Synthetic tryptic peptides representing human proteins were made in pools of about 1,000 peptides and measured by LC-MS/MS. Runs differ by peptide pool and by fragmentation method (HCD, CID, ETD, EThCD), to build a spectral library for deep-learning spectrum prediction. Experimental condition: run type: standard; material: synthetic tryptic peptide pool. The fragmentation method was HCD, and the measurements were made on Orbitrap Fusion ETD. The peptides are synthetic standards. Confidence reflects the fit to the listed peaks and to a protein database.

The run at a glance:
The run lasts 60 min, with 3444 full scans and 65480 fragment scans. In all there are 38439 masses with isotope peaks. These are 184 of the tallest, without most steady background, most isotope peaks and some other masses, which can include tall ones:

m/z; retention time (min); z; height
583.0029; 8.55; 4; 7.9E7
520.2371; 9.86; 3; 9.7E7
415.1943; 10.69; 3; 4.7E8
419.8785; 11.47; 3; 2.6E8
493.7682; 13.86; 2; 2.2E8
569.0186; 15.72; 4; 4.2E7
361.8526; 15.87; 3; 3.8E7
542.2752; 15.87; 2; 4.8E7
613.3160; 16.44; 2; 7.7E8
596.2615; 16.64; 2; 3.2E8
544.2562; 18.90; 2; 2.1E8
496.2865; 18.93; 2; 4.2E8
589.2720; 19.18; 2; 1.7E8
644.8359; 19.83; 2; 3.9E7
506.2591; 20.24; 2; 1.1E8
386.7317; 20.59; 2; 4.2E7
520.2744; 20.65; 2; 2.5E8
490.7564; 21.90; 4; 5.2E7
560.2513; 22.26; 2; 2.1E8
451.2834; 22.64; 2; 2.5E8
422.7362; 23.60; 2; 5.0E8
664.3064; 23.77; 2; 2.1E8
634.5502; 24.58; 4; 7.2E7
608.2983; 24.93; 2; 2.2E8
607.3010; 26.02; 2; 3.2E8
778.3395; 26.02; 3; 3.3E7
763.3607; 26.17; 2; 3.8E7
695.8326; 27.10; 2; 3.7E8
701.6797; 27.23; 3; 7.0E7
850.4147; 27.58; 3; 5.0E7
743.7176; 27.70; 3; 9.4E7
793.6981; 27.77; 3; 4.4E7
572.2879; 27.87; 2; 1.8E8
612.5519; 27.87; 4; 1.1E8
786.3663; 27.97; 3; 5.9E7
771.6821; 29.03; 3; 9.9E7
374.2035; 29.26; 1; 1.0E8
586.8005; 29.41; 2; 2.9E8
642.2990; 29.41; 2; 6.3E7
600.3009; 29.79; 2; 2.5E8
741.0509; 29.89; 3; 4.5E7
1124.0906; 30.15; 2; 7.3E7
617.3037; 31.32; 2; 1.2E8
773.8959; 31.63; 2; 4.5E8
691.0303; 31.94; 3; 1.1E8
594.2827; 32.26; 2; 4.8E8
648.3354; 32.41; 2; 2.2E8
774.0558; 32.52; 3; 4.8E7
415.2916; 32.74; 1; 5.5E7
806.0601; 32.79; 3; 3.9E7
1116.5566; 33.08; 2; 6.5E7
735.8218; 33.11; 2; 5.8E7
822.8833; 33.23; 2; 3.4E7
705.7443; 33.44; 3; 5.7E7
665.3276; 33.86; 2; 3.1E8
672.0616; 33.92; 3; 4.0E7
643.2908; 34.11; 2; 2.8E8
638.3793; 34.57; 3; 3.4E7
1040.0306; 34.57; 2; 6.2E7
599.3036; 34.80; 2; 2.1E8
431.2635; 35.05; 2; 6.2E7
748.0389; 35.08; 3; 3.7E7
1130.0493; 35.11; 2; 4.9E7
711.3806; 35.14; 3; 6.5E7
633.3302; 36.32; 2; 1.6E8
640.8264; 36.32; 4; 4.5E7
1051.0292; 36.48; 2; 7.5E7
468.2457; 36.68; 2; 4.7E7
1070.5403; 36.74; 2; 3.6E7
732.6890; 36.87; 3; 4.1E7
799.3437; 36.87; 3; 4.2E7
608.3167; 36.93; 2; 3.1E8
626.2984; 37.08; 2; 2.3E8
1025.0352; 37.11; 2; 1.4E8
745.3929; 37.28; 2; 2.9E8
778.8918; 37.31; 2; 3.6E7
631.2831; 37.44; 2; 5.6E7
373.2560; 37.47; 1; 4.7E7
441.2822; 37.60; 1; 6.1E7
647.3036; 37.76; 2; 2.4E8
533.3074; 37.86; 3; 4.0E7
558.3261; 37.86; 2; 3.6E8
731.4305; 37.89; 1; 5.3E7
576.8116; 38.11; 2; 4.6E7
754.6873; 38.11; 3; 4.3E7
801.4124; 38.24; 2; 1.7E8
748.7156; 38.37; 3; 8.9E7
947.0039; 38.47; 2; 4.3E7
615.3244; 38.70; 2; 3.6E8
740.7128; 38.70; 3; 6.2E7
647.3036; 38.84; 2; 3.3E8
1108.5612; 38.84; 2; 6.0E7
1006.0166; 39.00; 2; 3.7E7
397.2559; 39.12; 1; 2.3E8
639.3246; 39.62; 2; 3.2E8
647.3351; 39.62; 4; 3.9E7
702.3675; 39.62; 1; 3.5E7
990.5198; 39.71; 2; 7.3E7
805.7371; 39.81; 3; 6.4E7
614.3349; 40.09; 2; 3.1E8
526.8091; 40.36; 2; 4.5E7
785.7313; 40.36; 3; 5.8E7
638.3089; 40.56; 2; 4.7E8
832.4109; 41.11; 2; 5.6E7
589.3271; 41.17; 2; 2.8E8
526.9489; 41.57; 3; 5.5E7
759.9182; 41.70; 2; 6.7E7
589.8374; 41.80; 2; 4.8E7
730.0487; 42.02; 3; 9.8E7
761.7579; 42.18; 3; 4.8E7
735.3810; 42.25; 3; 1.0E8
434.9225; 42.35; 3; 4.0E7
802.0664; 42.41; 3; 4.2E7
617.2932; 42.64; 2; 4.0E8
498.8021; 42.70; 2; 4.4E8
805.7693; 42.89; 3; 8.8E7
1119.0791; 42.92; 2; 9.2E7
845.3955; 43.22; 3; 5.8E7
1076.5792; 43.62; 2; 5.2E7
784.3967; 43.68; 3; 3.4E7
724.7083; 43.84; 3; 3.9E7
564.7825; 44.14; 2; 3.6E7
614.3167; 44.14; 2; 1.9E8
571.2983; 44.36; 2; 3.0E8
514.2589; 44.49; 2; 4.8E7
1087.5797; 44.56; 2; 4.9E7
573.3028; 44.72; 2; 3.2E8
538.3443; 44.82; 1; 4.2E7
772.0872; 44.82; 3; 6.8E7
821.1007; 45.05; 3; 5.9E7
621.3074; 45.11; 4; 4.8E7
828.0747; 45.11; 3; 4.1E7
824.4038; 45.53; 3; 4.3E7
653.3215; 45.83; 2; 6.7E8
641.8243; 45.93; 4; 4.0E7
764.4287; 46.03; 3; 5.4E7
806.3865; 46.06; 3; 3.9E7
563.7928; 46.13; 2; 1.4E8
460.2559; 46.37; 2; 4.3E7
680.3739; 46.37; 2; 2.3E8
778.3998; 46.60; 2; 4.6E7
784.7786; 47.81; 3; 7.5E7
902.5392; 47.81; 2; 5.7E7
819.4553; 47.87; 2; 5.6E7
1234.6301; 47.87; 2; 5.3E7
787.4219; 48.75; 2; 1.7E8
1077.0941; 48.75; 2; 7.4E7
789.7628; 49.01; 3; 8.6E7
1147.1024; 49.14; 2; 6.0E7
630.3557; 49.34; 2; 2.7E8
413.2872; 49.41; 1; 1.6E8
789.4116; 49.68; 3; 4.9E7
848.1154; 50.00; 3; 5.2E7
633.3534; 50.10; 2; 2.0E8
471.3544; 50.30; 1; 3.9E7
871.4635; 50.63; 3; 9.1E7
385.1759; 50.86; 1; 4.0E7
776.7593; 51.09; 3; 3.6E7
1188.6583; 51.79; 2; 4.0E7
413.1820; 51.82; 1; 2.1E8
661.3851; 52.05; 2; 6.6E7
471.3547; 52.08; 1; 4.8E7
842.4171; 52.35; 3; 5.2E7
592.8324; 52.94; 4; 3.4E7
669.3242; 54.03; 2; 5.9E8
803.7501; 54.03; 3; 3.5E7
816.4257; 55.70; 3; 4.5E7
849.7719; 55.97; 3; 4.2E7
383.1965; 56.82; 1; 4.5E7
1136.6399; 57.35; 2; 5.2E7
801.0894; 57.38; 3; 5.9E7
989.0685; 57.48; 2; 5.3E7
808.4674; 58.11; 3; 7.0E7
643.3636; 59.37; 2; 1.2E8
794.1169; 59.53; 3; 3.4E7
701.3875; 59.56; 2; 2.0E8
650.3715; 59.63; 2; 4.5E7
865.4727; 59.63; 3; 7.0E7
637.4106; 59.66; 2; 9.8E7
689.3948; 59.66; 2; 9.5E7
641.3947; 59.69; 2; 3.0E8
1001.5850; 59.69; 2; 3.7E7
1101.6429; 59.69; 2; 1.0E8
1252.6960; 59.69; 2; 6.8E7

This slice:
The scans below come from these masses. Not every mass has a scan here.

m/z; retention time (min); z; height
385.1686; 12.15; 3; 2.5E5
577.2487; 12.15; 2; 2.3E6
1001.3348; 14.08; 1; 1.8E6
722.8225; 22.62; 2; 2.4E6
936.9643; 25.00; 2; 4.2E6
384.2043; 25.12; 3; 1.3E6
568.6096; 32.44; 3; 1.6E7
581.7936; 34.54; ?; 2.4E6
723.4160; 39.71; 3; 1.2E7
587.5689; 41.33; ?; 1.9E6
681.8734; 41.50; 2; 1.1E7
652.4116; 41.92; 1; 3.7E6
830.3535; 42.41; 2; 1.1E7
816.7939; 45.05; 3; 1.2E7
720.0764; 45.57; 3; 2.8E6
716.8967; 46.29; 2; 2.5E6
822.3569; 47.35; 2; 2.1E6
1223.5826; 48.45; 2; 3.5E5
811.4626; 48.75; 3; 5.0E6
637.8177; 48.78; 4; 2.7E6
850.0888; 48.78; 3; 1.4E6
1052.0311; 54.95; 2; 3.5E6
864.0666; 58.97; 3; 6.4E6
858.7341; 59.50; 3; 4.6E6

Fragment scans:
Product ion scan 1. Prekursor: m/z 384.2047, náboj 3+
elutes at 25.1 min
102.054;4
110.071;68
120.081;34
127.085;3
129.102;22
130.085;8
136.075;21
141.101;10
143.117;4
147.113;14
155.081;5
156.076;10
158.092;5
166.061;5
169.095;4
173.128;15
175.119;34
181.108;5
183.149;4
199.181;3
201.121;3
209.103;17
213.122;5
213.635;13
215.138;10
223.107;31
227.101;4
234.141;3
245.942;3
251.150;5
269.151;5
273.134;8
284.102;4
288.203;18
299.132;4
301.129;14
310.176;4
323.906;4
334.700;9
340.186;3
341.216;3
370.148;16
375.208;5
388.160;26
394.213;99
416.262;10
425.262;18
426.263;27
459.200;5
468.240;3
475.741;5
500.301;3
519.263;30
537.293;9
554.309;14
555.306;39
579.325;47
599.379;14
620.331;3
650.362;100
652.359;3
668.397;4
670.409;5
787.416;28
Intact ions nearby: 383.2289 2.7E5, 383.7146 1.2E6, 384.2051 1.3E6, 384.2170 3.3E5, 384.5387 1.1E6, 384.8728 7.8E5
Peak assignments:
175.119  y1 +R
288.203  y2 +L
416.262  y3 +Q
579.325  y4 +Y
650.362  y5 +A
787.416  y6 +H
394.213  y6++
475.741  y7++ +Y
519.263  y8++ +S
201.121  b2 +LS
158.092  y1-NH3
173.128  a2
181.108  internal-HA-CO
209.103  internal-HA
273.134  internal-YH-CO
301.129  internal-YH
370.148  internal-SYH-H2O
388.160  internal-SYH
459.200  internal-SYHA
110.071  imm H
136.075  imm Y
Interpretation: LSYHAYQLR (prob. 0.99)

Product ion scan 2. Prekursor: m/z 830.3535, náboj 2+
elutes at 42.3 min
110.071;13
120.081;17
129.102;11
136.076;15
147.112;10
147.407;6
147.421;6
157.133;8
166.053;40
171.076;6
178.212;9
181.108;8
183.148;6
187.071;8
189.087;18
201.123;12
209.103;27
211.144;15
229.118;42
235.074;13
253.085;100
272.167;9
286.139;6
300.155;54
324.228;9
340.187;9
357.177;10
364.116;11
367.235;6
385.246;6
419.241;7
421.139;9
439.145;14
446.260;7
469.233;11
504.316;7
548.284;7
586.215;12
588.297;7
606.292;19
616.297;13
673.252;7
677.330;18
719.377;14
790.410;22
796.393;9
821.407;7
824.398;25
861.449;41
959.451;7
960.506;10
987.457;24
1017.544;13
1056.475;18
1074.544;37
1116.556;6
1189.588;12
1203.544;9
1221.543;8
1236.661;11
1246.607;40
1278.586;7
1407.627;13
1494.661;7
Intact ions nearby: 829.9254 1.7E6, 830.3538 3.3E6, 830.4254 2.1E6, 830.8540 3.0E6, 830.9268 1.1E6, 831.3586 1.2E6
Peak assignments:
166.053  y1 +M[Oxidation]
253.085  y2 +S
439.145  y4 +GE
586.215  y5 +F
673.252  y6 +S
209.103  b2 +HA
419.241  b4 +PL
548.284  b5 +E
677.330  b6 +E
824.398  b7 +F
987.457  b8 +Y
1221.543  b10 +SF
1278.586  b11 +G
1407.627  b12 +E
1494.661  b13 +S
189.087  y2-CH4SO
235.074  y2-H2O
364.116  y3-H2O
421.139  y4-H2O
1056.475  b9-H2O
1203.544  b10-H2O
181.108  a2
796.393  a7
959.451  a8
183.148  internal-PL-CO
187.071  internal-GE
211.144  internal-PL
340.187  internal-PLE
469.233  internal-PLEE
616.297  internal-PLEEF
110.071  imm H
120.081  imm F
136.076  imm Y
Interpretation: HAPLEEFYSFGESM[Oxidation] (prob. 0.99)

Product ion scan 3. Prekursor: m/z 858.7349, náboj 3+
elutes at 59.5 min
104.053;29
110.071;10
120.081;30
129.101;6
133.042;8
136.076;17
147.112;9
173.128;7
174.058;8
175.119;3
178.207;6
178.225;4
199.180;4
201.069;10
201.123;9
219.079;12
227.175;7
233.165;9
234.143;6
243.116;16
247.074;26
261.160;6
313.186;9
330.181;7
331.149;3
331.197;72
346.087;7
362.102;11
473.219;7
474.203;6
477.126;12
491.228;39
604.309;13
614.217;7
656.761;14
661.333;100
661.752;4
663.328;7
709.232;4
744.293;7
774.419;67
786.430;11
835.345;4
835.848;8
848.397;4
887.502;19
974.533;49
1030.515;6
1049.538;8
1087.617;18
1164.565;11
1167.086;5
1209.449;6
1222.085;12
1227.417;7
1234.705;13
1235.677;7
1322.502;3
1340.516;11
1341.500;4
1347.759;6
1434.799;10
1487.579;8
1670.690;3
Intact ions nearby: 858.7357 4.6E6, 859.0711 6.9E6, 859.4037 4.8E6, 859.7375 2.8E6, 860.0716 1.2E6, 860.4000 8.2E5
Peak assignments:
147.112  y1 +K
234.143  y2 +S
331.197  y3 +P
491.228  y4 +C[Carbamidomethyl]
604.309  y5 +L
661.333  y6 +G
774.419  y7 +L
887.502  y8 +L
974.533  y9 +S
1087.617  y10 +L
1347.759  y12 +LF
1434.799  y13 +S
786.430  y14++ +H
1049.538  y18++
1164.565  y20++ +DD
1222.085  y21++ +D
247.074  b2 +MD
362.102  b3 +D
477.126  b4 +D
1227.417  b10
614.217  b10++
1340.516  b11 +L
1487.579  b12 +F
744.293  b12++
129.101  y1-H2O
313.186  y3-H2O
473.219  y4-H2O
474.203  y4-NH3
1322.502  b11-H2O
661.752  b11-H2O++
835.345  b14-H2O++
219.079  a2
173.128  internal-SL-CO
199.180  internal-LL-CO
201.123  internal-SL
227.175  internal-LL
233.165  internal-LF-CO
261.160  internal-LF
346.087  internal-DDD
104.053  imm M
110.071  imm H
120.081  imm F
133.042  imm C(cam)
136.076  imm Y
1341.500  b11 M+1
Interpretation: MDDDYEAYHSLFLSLLGLC[Carbamidomethyl]PSK (prob. 0.99)

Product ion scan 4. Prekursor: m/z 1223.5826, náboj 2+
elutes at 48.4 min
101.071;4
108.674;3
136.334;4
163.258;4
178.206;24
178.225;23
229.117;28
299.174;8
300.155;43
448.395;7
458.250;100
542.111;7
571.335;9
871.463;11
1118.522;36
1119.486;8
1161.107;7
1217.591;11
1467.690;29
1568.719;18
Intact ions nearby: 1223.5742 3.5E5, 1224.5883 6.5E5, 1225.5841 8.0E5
Peak assignments:
458.250  y3 +PWR
571.335  y4 +I
871.463  y7 +GGW
1118.522  y9 +SC[Carbamidomethyl]
1217.591  y10 +V
1467.690  y12 +SY
1568.719  y13 +T
229.117  b2 +VE
300.155  b3 +A
299.174  internal-AVQ
101.071  imm Q
Interpretation: VEAVQTSYTSYVSC[Carbamidomethyl]GGWIPWR (prob. 0.90)

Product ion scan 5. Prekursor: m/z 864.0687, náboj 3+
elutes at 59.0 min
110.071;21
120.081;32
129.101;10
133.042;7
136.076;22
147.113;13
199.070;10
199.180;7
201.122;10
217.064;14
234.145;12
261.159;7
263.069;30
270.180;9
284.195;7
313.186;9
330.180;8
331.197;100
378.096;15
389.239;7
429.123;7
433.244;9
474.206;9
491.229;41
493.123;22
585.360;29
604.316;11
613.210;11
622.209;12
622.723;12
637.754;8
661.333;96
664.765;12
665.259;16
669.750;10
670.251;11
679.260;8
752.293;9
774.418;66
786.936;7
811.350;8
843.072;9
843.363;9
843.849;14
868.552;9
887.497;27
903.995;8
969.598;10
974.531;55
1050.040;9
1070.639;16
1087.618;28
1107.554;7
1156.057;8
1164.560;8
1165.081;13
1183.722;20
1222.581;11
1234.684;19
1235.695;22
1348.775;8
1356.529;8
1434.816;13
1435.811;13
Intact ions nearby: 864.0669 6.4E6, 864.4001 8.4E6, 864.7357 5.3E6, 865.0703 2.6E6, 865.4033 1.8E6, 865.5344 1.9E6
Compared with scan 3, this peptide measures about 16.00 Da heavier. Recurring here: that scan's y5, y6, y7, y8, y9, y10, y13 and y20++. Moved by the same mass, divided by the ion's charge: that scan's b2 to 263.069, b3 to 378.096, b4 to 493.123, b10++ to 622.209, b12++ to 752.293.
Peak assignments:
147.113  y1 +K
234.145  y2 +S
331.197  y3 +P
491.229  y4 +C[Carbamidomethyl]
604.316  y5 +L
661.333  y6 +G
774.418  y7 +L
887.497  y8 +L
974.531  y9 +S
1087.618  y10 +L
1234.684  y11 +F
1434.816  y13 +SL
1164.560  y20++
263.069  b2 +M[Oxidation]D
378.096  b3 +D
493.123  b4 +D
622.209  b10++
752.293  b12++ +LF
129.101  y1-H2O
313.186  y3-H2O
474.206  y4-NH3
1156.057  y20-NH3++
199.070  b2-CH4SO
429.123  b4-CH4SO
613.210  b10-H2O++
669.750  b11-H2O++
201.122  internal-SL
261.159  internal-LF
284.195  internal-LLG
110.071  imm H
120.081  imm F
133.042  imm C(cam)
136.076  imm Y
670.251  b11-H2O++ M+1
1165.081  y20++ M+1
1235.695  y11 M+1
1435.811  y13 M+1
Interpretation: M[Oxidation]DDDYEAYHSLFLSLLGLC[Carbamidomethyl]PSK (prob. 0.99)

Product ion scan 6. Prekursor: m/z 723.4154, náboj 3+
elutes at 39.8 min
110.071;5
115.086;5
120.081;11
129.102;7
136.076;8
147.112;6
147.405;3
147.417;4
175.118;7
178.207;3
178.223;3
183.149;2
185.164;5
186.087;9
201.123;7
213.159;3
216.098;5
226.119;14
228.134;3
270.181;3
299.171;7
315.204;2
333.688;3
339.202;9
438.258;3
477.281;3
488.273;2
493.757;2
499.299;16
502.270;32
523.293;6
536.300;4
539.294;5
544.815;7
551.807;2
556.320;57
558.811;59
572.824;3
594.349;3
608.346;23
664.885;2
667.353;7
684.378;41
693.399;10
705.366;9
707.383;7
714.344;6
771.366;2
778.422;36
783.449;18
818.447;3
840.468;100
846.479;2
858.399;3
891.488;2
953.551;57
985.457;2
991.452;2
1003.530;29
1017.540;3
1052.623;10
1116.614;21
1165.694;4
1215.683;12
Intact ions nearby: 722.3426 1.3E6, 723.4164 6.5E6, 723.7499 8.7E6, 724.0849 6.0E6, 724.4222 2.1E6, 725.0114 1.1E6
Peak assignments:
175.118  y1 +R
556.320  y5
684.378  y6 +Q
783.449  y7 +V
840.468  y8 +G
953.551  y9 +L
477.281  y9++
1052.623  y10 +V
1165.694  y11 +L
186.087  b2 +GQ
299.171  b3 +I
707.383  b7
778.422  b8 +A
1003.530  b10 +PQ
502.270  b10++
1116.614  b11 +L
558.811  b11++
1215.683  b12 +V
608.346  b12++
664.885  b13++ +L
693.399  b14++ +G
539.294  y5-NH3
667.353  y6-NH3
493.757  b10-NH3++
185.164  internal-LV-CO
201.123  internal-IS
213.159  internal-LV
226.119  internal-PQ
228.134  internal-VQ
270.181  internal-VLG
339.202  internal-PQL
110.071  imm H
Interpretation: GQIISHAAPQLVLGVQGPNLR (prob. 0.99)

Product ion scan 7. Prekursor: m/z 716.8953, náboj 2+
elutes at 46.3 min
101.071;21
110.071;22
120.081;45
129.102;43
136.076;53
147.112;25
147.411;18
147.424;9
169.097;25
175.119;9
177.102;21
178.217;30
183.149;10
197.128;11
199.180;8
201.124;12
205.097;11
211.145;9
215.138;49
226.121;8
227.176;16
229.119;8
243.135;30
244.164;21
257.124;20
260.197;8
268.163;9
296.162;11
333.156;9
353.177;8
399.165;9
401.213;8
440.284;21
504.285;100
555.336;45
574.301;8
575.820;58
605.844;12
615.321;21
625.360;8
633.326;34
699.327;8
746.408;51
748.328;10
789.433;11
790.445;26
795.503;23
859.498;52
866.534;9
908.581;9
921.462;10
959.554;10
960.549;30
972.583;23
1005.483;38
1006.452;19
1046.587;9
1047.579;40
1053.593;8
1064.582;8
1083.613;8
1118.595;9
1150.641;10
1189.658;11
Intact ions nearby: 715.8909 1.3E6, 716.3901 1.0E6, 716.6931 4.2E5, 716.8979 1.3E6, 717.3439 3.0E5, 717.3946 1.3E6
Peak assignments:
147.112  y1 +K
260.197  y2 +L
504.285  y4 +PM[Oxidation]
633.326  y5 +E
746.408  y6 +L
859.498  y7 +L
972.583  y8 +L
205.097  b2 +GF
333.156  b3 +Q
574.301  b5 +QL
129.102  y1-H2O
440.284  y4-CH4SO
615.321  y5-H2O
795.503  y7-CH4SO
908.581  y8-CH4SO
1083.613  y9-NH3
605.844  y10-H2O++
177.102  a2
101.071  imm Q
120.081  imm F
Interpretation: GFQQLLLEPM[Oxidation]LK (prob. 0.99)

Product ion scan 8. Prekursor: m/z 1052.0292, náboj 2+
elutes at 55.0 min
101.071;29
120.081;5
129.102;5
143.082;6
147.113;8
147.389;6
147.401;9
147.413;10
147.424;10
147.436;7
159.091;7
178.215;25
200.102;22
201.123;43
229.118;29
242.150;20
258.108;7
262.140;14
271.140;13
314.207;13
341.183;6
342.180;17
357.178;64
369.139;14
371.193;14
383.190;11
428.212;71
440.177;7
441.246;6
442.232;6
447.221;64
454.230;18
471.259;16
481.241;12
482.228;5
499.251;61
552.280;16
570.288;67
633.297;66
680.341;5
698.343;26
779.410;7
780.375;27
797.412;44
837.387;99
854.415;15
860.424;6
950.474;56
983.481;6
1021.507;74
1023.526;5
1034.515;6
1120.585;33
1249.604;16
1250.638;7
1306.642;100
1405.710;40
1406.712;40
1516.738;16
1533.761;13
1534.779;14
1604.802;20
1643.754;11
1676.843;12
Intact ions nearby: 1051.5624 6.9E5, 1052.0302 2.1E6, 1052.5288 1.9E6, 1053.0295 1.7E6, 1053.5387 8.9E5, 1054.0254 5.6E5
Peak assignments:
147.113  y1 +K
262.140  y2 +D
447.221  y4 +GQ
633.297  y5 +W
780.375  y6 +F
837.387  y7 +G
950.474  y8 +L
1021.507  y9 +A
1120.585  y10 +V
1249.604  y11 +E
1306.642  y12 +G
1405.710  y13 +V
1533.761  y14 +Q
1604.802  y15 +A
229.118  b2 +DL
357.178  b3 +Q
428.212  b4 +A
499.251  b5 +A
570.288  b6 +A
698.343  b7 +Q
797.412  b8 +V
983.481  b10 +GE
129.102  y1-H2O
1516.738  y14-NH3
481.241  b5-H2O
482.228  b5-NH3
552.280  b6-H2O
680.341  b7-H2O
779.410  b8-H2O
201.123  a2
471.259  a5
143.082  internal-AA
200.102  internal-QA
242.150  internal-LQ
271.140  internal-QAA
342.180  internal-QAAA
101.071  imm Q
120.081  imm F
159.091  imm W
1406.712  y13 M+1
1534.779  y14 M+1
Interpretation: DLQAAAQVGEVALGFWGQDK (prob. 0.99)

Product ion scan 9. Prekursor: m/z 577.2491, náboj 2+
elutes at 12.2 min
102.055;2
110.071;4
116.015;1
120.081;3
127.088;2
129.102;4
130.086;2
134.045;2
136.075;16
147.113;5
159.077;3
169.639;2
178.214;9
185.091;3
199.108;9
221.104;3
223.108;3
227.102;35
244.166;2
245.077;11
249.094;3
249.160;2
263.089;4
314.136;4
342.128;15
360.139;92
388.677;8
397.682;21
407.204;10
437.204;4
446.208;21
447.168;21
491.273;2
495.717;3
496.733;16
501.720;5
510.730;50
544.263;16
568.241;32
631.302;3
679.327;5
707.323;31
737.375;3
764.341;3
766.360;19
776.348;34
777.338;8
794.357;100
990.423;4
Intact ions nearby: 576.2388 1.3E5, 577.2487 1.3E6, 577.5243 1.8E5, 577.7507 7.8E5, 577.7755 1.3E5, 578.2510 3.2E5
Peak assignments:
134.045  y1 +D
263.089  y2 +E
360.139  y3 +P
447.168  y4 +S
990.423  y8
495.717  y8++
407.204  b3 +YSR
544.263  b4 +H
707.323  b5 +Y
794.357  b6 +S
397.682  b6++
446.208  b7++ +P
510.730  b8++ +E
245.077  y2-H2O
342.128  y3-H2O
776.348  b6-H2O
777.338  b6-NH3
388.677  b6-H2O++
437.204  b7-H2O++
501.720  b8-H2O++
223.108  a2
679.327  a5
766.360  a6
568.241  parent-H2O++
185.091  internal-SP
199.108  internal-PE-CO
227.102  internal-PE
314.136  internal-SPE
102.055  imm E
110.071  imm H
136.075  imm Y
Interpretation: YSRHYSPED (prob. 0.99)

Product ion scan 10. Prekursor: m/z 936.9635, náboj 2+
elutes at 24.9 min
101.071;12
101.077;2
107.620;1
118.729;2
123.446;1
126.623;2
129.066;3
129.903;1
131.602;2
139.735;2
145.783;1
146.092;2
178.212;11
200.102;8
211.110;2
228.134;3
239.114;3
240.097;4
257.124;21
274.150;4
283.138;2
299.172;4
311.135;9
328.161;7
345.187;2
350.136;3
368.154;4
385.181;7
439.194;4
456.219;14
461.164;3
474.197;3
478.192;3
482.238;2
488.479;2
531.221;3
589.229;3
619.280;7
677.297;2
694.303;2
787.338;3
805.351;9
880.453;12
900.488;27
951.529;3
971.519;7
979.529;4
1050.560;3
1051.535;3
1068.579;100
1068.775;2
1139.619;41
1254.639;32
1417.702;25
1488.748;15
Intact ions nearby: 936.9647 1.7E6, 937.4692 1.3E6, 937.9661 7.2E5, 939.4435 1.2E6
Peak assignments:
900.488  y9
971.519  y10 +A
1068.579  y11 +P
1139.619  y12 +A
1254.639  y13 +D
1417.702  y14 +Y
1488.748  y15 +A
129.066  b2 +GA
257.124  b3 +Q
385.181  b4 +Q
456.219  b5 +A
619.280  b6 +Y
805.351  b8 +DA
299.172  y3-H2O
1050.560  y11-H2O
239.114  b3-H2O
240.097  b3-NH3
368.154  b4-NH3
439.194  b5-NH3
787.338  b8-H2O
101.071  a2
200.102  internal-AQ
228.134  internal-VQ
328.161  internal-AQQ
350.136  internal-AYD
478.192  internal-QAYD
Interpretation: GAQQAYDAPAPSRGSVQVA (prob. 0.99)

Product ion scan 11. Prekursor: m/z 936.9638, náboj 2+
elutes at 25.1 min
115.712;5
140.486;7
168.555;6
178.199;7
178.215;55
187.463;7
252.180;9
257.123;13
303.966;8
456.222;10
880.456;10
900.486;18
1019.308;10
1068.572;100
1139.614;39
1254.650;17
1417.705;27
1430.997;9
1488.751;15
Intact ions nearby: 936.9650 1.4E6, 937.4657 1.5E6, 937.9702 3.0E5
Same precursor as scan 10 and at about the same time. Recurring here: that scan's b3, b5, y9, y11, y12, y13, y14 and y15.
Peak assignments:
900.486  y9
1068.572  y11 +PA
1139.614  y12 +A
1254.650  y13 +D
1417.705  y14 +Y
1488.751  y15 +A
257.123  b3 +GAQ
456.222  b5 +QA
Interpretation: GAQQAYDAPAPSRGSVQVA (prob. 0.90)

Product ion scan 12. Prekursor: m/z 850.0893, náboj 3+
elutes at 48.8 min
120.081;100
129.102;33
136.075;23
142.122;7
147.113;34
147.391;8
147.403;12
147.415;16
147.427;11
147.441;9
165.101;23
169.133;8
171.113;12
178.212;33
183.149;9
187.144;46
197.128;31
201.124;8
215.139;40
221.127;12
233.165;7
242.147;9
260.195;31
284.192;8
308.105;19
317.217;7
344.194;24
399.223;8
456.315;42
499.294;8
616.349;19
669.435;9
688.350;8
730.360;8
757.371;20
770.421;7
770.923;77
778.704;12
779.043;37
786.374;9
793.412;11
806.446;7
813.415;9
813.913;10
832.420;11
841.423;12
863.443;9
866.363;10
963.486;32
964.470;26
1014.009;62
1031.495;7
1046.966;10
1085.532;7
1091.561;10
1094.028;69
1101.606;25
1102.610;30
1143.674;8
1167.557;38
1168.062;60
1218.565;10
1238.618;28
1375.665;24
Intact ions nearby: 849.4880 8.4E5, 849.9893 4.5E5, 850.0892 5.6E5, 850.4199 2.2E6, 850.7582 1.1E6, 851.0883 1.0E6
Peak assignments:
147.113  y1 +K
260.195  y2 +L
456.315  y4 +PV
669.435  y6 +VN
1091.561  y9 +FC[Carbamidomethyl]D
1238.618  y10 +F
1375.665  y11 +H
688.350  y11++
813.415  y13++ +IH
963.486  y16++ +SNV
1014.009  y17++ +T
1094.028  y18++ +C[Carbamidomethyl]
1167.557  y19++ +F
778.704  y19+++
215.139  b2 +LT
1046.966  b17++
129.102  y1-H2O
197.128  b2-H2O
344.194  b3-H2O
187.144  a2
308.105  internal-FC[Carbamidomethyl]
120.081  imm F
813.913  y13++ M+1
1168.062  y19++ M+1
Interpretation: LTFC[Carbamidomethyl]TSNVIHHFFC[Carbamidomethyl]DVNPVLK (prob. 0.99)

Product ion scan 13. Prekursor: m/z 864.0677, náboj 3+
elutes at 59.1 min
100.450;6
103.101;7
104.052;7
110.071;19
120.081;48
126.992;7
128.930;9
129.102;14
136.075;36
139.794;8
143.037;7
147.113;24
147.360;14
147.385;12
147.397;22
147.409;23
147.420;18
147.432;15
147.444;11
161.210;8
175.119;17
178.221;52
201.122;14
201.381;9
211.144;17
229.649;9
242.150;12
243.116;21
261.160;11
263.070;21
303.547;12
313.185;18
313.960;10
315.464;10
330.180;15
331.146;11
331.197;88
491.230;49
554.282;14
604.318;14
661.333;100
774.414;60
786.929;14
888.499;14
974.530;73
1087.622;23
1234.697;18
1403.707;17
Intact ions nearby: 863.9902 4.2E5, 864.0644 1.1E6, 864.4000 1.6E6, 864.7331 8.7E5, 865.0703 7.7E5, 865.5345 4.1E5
The same precursor as scan 5 and at about the same time. Shared peaks include that scan's y3, y4, y5, y6, y7, y9, y10 and y11.
Peak assignments:
147.113  y1 +K
331.197  y3 +PS
491.230  y4 +C[Carbamidomethyl]
604.318  y5 +L
661.333  y6 +G
774.414  y7 +L
974.530  y9 +SL
1087.622  y10 +L
1234.697  y11 +F
263.070  b2 +M[Oxidation]D
129.102  y1-H2O
313.185  y3-H2O
201.122  internal-SL
261.160  internal-LF
331.146  internal-GLC[Carbamidomethyl]
104.052  imm M
110.071  imm H
120.081  imm F
136.075  imm Y
Interpretation: M[Oxidation]DDDYEAYHSLFLSLLGLC[Carbamidomethyl]PSK (prob. 0.90)

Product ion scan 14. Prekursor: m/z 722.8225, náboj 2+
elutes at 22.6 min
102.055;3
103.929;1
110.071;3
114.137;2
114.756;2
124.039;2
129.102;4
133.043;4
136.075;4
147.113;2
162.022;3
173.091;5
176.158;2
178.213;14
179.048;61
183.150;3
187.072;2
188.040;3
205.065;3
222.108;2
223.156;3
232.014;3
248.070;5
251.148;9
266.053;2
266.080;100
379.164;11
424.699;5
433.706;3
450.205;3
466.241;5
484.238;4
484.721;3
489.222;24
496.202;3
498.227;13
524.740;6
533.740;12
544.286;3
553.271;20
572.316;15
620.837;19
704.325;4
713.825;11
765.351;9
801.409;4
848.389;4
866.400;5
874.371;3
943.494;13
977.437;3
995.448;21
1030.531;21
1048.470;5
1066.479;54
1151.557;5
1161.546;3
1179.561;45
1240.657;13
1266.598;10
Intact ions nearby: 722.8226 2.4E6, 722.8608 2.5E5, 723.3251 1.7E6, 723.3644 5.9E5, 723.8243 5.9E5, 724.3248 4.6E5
Peak assignments:
179.048  y1 +C[Carbamidomethyl]
266.080  y2 +S
379.164  y3 +L
450.205  y4 +A
251.148  b2 +HL
466.241  b4 +SQ
553.271  b5 +S
765.351  b7 +PD
866.400  b8 +T
433.706  b8++
995.448  b9 +E
498.227  b9++
1066.479  b10 +A
533.740  b10++
1179.561  b11 +L
1266.598  b12 +S
248.070  y2-H2O
874.371  y8-H2O
848.389  b8-H2O
424.699  b8-H2O++
977.437  b9-H2O
489.222  b9-H2O++
1048.470  b10-H2O
524.740  b10-H2O++
1161.546  b11-H2O
223.156  a2
1151.557  a11
713.825  parent-H2O++
102.055  imm E
110.071  imm H
133.043  imm C(cam)
Interpretation: HLSQSPDTEALSC[Carbamidomethyl] (prob. 0.99)

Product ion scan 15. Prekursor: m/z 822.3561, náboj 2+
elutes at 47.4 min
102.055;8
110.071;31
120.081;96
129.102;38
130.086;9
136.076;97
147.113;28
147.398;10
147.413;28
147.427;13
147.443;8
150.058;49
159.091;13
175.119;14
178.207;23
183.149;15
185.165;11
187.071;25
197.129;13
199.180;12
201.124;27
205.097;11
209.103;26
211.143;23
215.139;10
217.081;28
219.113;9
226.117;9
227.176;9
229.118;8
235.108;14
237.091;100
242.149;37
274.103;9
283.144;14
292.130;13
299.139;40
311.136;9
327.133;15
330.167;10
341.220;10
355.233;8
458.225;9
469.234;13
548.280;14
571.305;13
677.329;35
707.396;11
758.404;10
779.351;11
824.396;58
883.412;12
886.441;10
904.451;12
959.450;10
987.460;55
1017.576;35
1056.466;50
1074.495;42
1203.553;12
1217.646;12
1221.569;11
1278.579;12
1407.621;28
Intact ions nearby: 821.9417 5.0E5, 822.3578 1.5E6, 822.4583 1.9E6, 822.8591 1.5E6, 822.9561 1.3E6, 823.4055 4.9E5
Relative to scan 2, the neutral mass is about 15.99 Da lighter. Recurring here: that scan's b2, b5, b6, b7, b8, b10, b11 and b12. Moved by the same mass: that scan's y1 to 150.058, y2 to 237.091.
Peak assignments:
150.058  y1 +M
237.091  y2 +S
209.103  b2 +HA
548.280  b5 +PLE
677.329  b6 +E
824.396  b7 +F
987.460  b8 +Y
1074.495  b9 +S
1221.569  b10 +F
1278.579  b11 +G
1407.621  b12 +E
1056.466  b9-H2O
1203.553  b10-H2O
959.450  a8
183.149  internal-PL-CO
187.071  internal-GE
205.097  internal-FG
211.143  internal-PL
217.081  internal-ES
235.108  internal-SF
274.103  internal-GES
283.144  internal-FY-CO
292.130  internal-SFG
311.136  internal-FY
469.234  internal-PLEE
779.351  internal-PLEEFY
102.055  imm E
110.071  imm H
120.081  imm F
136.076  imm Y
Interpretation: HAPLEEFYSFGESM (prob. 0.99)

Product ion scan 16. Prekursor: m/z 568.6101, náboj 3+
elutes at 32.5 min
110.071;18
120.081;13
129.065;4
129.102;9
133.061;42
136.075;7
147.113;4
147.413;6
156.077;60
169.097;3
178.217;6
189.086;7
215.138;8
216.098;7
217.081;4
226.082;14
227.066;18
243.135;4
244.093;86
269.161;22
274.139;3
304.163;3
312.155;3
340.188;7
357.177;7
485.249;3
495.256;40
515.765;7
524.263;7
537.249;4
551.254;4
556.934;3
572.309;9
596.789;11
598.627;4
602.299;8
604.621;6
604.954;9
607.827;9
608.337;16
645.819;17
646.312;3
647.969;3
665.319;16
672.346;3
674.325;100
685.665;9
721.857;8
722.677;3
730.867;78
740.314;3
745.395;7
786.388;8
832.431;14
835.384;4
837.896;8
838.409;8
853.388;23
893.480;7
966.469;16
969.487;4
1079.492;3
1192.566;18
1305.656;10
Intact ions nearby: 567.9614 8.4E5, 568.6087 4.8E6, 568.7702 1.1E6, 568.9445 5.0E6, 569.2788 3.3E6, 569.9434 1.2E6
Peak assignments:
156.077  y1 +H
269.161  y2 +L
495.256  y4 +PE
608.337  y5 +L
745.395  y6 +H
832.431  y7 +S
969.487  y8 +H
485.249  y8++
602.299  y10++ +SF
645.819  y11++ +S
674.325  y12++ +G
730.867  y13++ +L
244.093  b2 +DQ
357.177  b3 +L
665.319  y12-H2O++
721.857  y13-H2O++
786.388  y14-NH3++
226.082  b2-H2O
227.066  b2-NH3
216.098  a2
215.138  internal-EL-CO
243.135  internal-EL
340.188  internal-LPE
110.071  imm H
120.081  imm F
646.312  y11++ M+1
Interpretation: DQLGSSFHSHLPELH (prob. 0.99)

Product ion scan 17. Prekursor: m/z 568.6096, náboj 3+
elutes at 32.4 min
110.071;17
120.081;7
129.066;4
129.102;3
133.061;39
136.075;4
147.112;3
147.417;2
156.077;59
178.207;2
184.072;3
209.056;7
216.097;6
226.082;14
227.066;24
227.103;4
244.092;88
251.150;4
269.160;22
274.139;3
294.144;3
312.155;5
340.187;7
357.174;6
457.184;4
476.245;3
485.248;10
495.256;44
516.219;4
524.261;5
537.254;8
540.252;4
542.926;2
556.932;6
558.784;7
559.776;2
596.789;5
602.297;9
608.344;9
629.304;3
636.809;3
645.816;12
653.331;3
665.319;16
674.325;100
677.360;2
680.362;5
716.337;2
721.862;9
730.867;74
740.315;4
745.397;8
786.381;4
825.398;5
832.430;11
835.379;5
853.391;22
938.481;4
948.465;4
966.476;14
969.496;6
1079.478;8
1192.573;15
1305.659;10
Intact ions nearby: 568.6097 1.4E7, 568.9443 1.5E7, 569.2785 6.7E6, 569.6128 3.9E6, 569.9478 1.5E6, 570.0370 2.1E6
Same precursor as scan 16 and at about the same time. Recurring here: that scan's y6, y7, y8, y8++, y10++, y11++, y12++ and y13++.
Peak assignments:
156.077  y1 +H
269.160  y2 +L
495.256  y4 +PE
608.344  y5 +L
745.397  y6 +H
832.430  y7 +S
969.496  y8 +H
485.248  y8++
558.784  y9++ +F
602.297  y10++ +S
645.816  y11++ +S
674.325  y12++ +G
730.867  y13++ +L
244.092  b2 +DQ
357.174  b3 +L
251.150  y2-H2O
476.245  y8-H2O++
636.809  y11-H2O++
665.319  y12-H2O++
721.862  y13-H2O++
786.381  y14-NH3++
226.082  b2-H2O
227.066  b2-NH3
216.097  a2
227.103  internal-PE
340.187  internal-LPE
110.071  imm H
120.081  imm F
Interpretation: DQLGSSFHSHLPELH (prob. 0.99)

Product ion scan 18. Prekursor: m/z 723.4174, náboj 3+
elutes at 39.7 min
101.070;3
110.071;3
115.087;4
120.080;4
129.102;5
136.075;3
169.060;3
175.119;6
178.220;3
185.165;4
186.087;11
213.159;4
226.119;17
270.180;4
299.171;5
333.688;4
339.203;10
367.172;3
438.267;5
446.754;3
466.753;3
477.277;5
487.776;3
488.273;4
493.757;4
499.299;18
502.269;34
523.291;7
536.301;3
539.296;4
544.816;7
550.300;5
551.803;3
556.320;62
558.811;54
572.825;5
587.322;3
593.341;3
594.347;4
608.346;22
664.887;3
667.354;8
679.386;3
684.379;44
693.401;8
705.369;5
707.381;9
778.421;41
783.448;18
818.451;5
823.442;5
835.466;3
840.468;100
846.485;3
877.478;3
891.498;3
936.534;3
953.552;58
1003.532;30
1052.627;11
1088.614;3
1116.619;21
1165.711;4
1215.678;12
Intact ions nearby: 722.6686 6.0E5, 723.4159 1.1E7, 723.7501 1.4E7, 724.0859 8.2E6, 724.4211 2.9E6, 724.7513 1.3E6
Same precursor as scan 6 and at about the same time. Recurring here: that scan's y5, y6, y7, y8, y9, y9++, y10 and y11.
Peak assignments:
175.119  y1 +R
556.320  y5
684.379  y6 +Q
783.448  y7 +V
840.468  y8 +G
953.552  y9 +L
477.277  y9++
1052.627  y10 +V
1165.711  y11 +L
186.087  b2 +GQ
299.171  b3 +I
707.381  b7
778.421  b8 +A
1003.532  b10 +PQ
502.269  b10++
1116.619  b11 +L
558.811  b11++
1215.678  b12 +V
608.346  b12++
664.887  b13++ +L
693.401  b14++ +G
835.466  b17++ +VQG
539.296  y5-NH3
667.354  y6-NH3
823.442  y8-NH3
936.534  y9-NH3
169.060  b2-NH3
493.757  b10-NH3++
550.300  b11-NH3++
679.386  a7
1088.614  a11
185.165  internal-LV-CO
213.159  internal-LV
226.119  internal-PQ
270.180  internal-VLG
339.203  internal-PQL
367.172  internal-SHAA
438.267  internal-PQLV
101.070  imm Q
110.071  imm H
Interpretation: GQIISHAAPQLVLGVQGPNLR (prob. 0.99)

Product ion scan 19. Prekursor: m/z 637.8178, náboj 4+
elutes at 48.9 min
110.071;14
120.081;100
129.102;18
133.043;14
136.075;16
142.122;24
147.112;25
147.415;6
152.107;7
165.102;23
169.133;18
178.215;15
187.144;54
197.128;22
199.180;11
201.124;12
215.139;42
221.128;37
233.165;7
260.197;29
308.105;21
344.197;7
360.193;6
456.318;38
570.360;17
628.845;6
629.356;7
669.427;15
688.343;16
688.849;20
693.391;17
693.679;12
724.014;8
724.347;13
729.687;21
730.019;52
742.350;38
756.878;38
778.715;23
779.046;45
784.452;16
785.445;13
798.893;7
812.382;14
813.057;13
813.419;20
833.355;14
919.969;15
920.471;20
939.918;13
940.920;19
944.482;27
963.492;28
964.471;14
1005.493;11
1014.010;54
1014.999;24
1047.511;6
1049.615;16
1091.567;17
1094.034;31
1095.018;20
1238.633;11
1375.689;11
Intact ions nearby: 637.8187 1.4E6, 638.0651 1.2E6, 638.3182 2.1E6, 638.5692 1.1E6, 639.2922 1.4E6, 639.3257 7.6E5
The same neutral mass as scan 12, at another charge and at about the same time. Shared peaks include that scan's y10, y11, y11++, y13++, y16++, y17++, y18++ and y19+++.
Peak assignments:
147.112  y1 +K
260.197  y2 +L
456.318  y4 +PV
570.360  y5 +N
669.427  y6 +V
784.452  y7 +D
944.482  y8 +C[Carbamidomethyl]
1091.567  y9 +F
1238.633  y10 +F
1375.689  y11 +H
688.343  y11++
756.878  y12++ +H
813.419  y13++ +I
919.969  y15++ +NV
963.492  y16++ +S
1014.010  y17++ +T
1094.034  y18++ +C[Carbamidomethyl]
729.687  y18+++
778.715  y19+++ +F
812.382  y20+++ +T
215.139  b2 +LT
129.102  y1-H2O
1005.493  y17-NH3++
197.128  b2-H2O
344.197  b3-H2O
187.144  a2
308.105  internal-FC[Carbamidomethyl]
110.071  imm H
120.081  imm F
133.043  imm C(cam)
688.849  y11++ M+1
730.019  y18+++ M+1
779.046  y19+++ M+1
785.445  y7 M+1
920.471  y15++ M+1
Interpretation: LTFC[Carbamidomethyl]TSNVIHHFFC[Carbamidomethyl]DVNPVLK (prob. 0.99)

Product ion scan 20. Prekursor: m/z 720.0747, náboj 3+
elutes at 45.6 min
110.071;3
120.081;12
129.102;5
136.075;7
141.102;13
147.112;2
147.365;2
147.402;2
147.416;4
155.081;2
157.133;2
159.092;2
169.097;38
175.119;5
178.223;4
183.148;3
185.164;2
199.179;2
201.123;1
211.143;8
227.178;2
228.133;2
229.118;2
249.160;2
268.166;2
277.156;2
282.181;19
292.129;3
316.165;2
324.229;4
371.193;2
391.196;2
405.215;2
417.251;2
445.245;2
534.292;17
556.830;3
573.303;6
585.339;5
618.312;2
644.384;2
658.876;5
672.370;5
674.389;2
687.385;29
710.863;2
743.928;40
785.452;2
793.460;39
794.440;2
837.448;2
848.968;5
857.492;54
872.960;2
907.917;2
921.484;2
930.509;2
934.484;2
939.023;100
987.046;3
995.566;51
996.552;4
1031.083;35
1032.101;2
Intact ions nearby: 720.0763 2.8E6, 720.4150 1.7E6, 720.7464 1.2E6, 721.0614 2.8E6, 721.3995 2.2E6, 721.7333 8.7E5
Peak assignments:
175.119  y1 +R
556.830  y10++
585.339  y11++ +G
658.876  y12++ +F
687.385  y13++ +G
743.928  y14++ +L
793.460  y15++ +V
857.492  y16++ +Q
939.023  y17++ +Y
995.566  y18++ +I
169.097  b2 +AP
282.181  b3 +I
445.245  b4 +Y
573.303  b5 +Q
672.370  b6 +V
785.452  b7 +L
848.968  y16-NH3++
930.509  y17-NH3++
987.046  y18-NH3++
141.102  a2
417.251  a4
644.384  a6
155.081  internal-GP
183.148  internal-PI-CO
199.179  internal-IL-CO
201.123  internal-LS
211.143  internal-PI
227.178  internal-IL
228.133  internal-QV
249.160  internal-IY-CO
277.156  internal-IY
292.129  internal-YQ
391.196  internal-YQV
405.215  internal-IYQ
120.081  imm F
136.075  imm Y
Interpretation: APIYQVLGFGPRSQGVILSR (prob. 0.99)

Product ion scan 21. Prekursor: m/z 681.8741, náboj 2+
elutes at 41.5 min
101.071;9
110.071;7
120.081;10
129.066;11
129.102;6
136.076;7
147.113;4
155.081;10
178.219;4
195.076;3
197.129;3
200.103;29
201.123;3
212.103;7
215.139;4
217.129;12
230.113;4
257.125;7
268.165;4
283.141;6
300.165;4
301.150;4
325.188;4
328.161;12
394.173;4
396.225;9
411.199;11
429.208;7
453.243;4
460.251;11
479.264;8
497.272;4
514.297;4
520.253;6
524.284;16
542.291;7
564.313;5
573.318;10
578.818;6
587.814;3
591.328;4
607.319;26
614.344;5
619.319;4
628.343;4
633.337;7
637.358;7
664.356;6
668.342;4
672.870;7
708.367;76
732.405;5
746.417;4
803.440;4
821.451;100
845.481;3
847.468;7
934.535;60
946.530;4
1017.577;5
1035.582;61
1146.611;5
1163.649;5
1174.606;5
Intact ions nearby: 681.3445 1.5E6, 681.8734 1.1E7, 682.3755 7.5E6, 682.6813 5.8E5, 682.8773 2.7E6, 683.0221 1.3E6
Peak assignments:
460.251  y4
607.319  y5 +F
708.367  y6 +T
821.451  y7 +L
934.535  y8 +L
1035.582  y9 +T
1163.649  y10 +Q
129.066  b2 +AG
200.103  b3 +A
328.161  b4 +Q
429.208  b5 +T
542.291  b6 +L
587.814  b11++
803.440  y7-H2O
1017.577  y9-H2O
1146.611  y10-NH3
573.318  y10-H2O++
411.199  b5-H2O
524.284  b6-H2O
628.343  b12-H2O++
101.071  a2
300.165  a4
514.297  a6
672.870  parent-H2O++
197.129  internal-TL-H2O
212.103  internal-QT-H2O
215.139  internal-TL
230.113  internal-QT
257.125  internal-GAQ
283.141  internal-AQT-H2O
301.150  internal-AQT
520.253  internal-TFRD
120.081  imm F
Interpretation: AGAQTLLTFRDVA (prob. 0.99)

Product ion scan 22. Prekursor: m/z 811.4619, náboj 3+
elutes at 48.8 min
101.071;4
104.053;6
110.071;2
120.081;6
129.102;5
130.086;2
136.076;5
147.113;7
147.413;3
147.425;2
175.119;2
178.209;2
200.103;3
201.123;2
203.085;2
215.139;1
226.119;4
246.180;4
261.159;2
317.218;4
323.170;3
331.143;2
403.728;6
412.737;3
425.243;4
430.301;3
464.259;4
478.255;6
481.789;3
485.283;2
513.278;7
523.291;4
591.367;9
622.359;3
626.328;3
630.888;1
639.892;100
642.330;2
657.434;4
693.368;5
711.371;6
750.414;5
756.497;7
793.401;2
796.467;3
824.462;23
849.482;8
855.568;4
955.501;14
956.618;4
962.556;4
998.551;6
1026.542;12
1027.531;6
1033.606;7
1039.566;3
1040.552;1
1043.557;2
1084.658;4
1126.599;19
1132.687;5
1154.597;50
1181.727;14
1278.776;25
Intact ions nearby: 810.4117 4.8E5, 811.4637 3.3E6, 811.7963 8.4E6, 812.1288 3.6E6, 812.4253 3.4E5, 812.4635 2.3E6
Peak assignments:
147.113  y1 +K
246.180  y2 +V
317.218  y3 +A
430.301  y4 +L
657.434  y6 +QV
756.497  y7 +V
855.568  y8 +V
956.618  y9 +T
1181.727  y11 +PQ
591.367  y11++
1278.776  y12 +P
639.892  y12++
513.278  b4
711.371  b6 +PT
824.462  b7 +L
412.737  b7++
955.501  b8 +M
478.255  b8++
1026.542  b9 +A
1154.597  b10 +Q
626.328  b11++ +P
129.102  y1-H2O
130.086  y1-NH3
630.888  y12-H2O++
693.368  b6-H2O
403.728  b7-H2O++
485.283  a4
796.467  a7
998.551  a9
1126.599  a10
200.103  internal-AQ
201.123  internal-TV
203.085  internal-MA
215.139  internal-TL
226.119  internal-QP
323.170  internal-QPP
331.143  internal-MAQ
523.291  internal-PPQTV
622.359  internal-PPQTVV
642.330  internal-PTLMAQ
101.071  imm Q
104.053  imm M
1027.531  b9 M+1
Interpretation: DRQLPTLMAQPPQTVVQVLAVK (prob. 0.99)

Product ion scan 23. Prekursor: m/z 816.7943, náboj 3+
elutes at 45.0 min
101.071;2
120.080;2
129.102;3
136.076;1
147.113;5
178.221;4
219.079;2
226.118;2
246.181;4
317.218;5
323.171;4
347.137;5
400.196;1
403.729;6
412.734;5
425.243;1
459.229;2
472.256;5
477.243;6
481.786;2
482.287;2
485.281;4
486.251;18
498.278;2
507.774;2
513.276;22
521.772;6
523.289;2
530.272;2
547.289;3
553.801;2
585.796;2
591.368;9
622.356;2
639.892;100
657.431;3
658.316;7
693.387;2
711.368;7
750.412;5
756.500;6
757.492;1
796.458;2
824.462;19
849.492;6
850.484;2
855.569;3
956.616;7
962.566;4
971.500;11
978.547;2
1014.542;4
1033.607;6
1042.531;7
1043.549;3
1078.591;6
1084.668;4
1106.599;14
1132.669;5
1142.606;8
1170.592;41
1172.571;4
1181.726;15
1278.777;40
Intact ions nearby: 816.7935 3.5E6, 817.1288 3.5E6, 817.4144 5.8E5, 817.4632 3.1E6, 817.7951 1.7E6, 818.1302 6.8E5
Relative to scan 22, this peptide measures about 16.00 Da heavier. The peaks in common include scan 22's y6, y7, y8, y9, y11, y11++, y12 and y12++. Moved by the same mass, divided by the ion's charge: that scan's b8 to 971.500, b8++ to 486.251, b9 to 1042.531, b10 to 1170.592.
Peak assignments:
147.113  y1 +K
246.181  y2 +V
317.218  y3 +A
657.431  y6 +QVL
756.500  y7 +V
855.569  y8 +V
956.616  y9 +T
1084.668  y10 +Q
1181.726  y11 +P
591.368  y11++
1278.777  y12 +P
639.892  y12++
400.196  b3 +DRQ
513.276  b4 +L
711.368  b6 +PT
824.462  b7 +L
412.734  b7++
971.500  b8 +M[Oxidation]
486.251  b8++
1042.531  b9 +A
521.772  b9++
1170.592  b10 +Q
585.796  b10++
129.102  y1-H2O
403.729  b7-H2O++
477.243  b8-H2O++
978.547  b9-CH4SO
1106.599  b10-CH4SO
1142.606  b21-H2O++
485.281  a4
796.458  a7
1014.542  a9
219.079  internal-M[Oxidation]A
226.118  internal-QP
323.171  internal-QPP
347.137  internal-M[Oxidation]AQ
459.229  internal-PTLM[Oxidation]
523.289  internal-PPQTV
530.272  internal-PTLM[Oxidation]A
622.356  internal-PPQTVV
658.316  internal-PTLM[Oxidation]AQ
101.071  imm Q
757.492  y7 M+1
1043.549  b9 M+1
Interpretation: DRQLPTLM[Oxidation]AQPPQTVVQVLAVK (prob. 0.99)

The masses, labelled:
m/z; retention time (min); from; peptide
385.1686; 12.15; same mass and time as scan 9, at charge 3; YSRHYSPED
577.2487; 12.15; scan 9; YSRHYSPED
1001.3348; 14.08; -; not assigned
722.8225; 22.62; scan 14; HLSQSPDTEALSC[Carbamidomethyl]
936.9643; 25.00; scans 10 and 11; GAQQAYDAPAPSRGSVQVA
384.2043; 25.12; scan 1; LSYHAYQLR
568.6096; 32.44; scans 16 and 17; DQLGSSFHSHLPELH
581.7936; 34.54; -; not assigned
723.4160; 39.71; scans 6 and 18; GQIISHAAPQLVLGVQGPNLR
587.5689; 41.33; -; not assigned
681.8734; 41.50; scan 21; AGAQTLLTFRDVA
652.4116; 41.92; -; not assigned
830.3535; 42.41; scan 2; HAPLEEFYSFGESM[Oxidation]
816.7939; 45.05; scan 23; DRQLPTLM[Oxidation]AQPPQTVVQVLAVK
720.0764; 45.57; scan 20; APIYQVLGFGPRSQGVILSR
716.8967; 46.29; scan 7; GFQQLLLEPM[Oxidation]LK
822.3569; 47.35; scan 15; HAPLEEFYSFGESM
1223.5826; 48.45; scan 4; VEAVQTSYTSYVSC[Carbamidomethyl]GGWIPWR
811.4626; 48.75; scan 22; DRQLPTLMAQPPQTVVQVLAVK
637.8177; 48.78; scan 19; LTFC[Carbamidomethyl]TSNVIHHFFC[Carbamidomethyl]DVNPVLK
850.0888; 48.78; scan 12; LTFC[Carbamidomethyl]TSNVIHHFFC[Carbamidomethyl]DVNPVLK
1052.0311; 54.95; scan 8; DLQAAAQVGEVALGFWGQDK
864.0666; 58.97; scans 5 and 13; M[Oxidation]DDDYEAYHSLFLSLLGLC[Carbamidomethyl]PSK
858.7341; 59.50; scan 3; MDDDYEAYHSLFLSLLGLC[Carbamidomethyl]PSK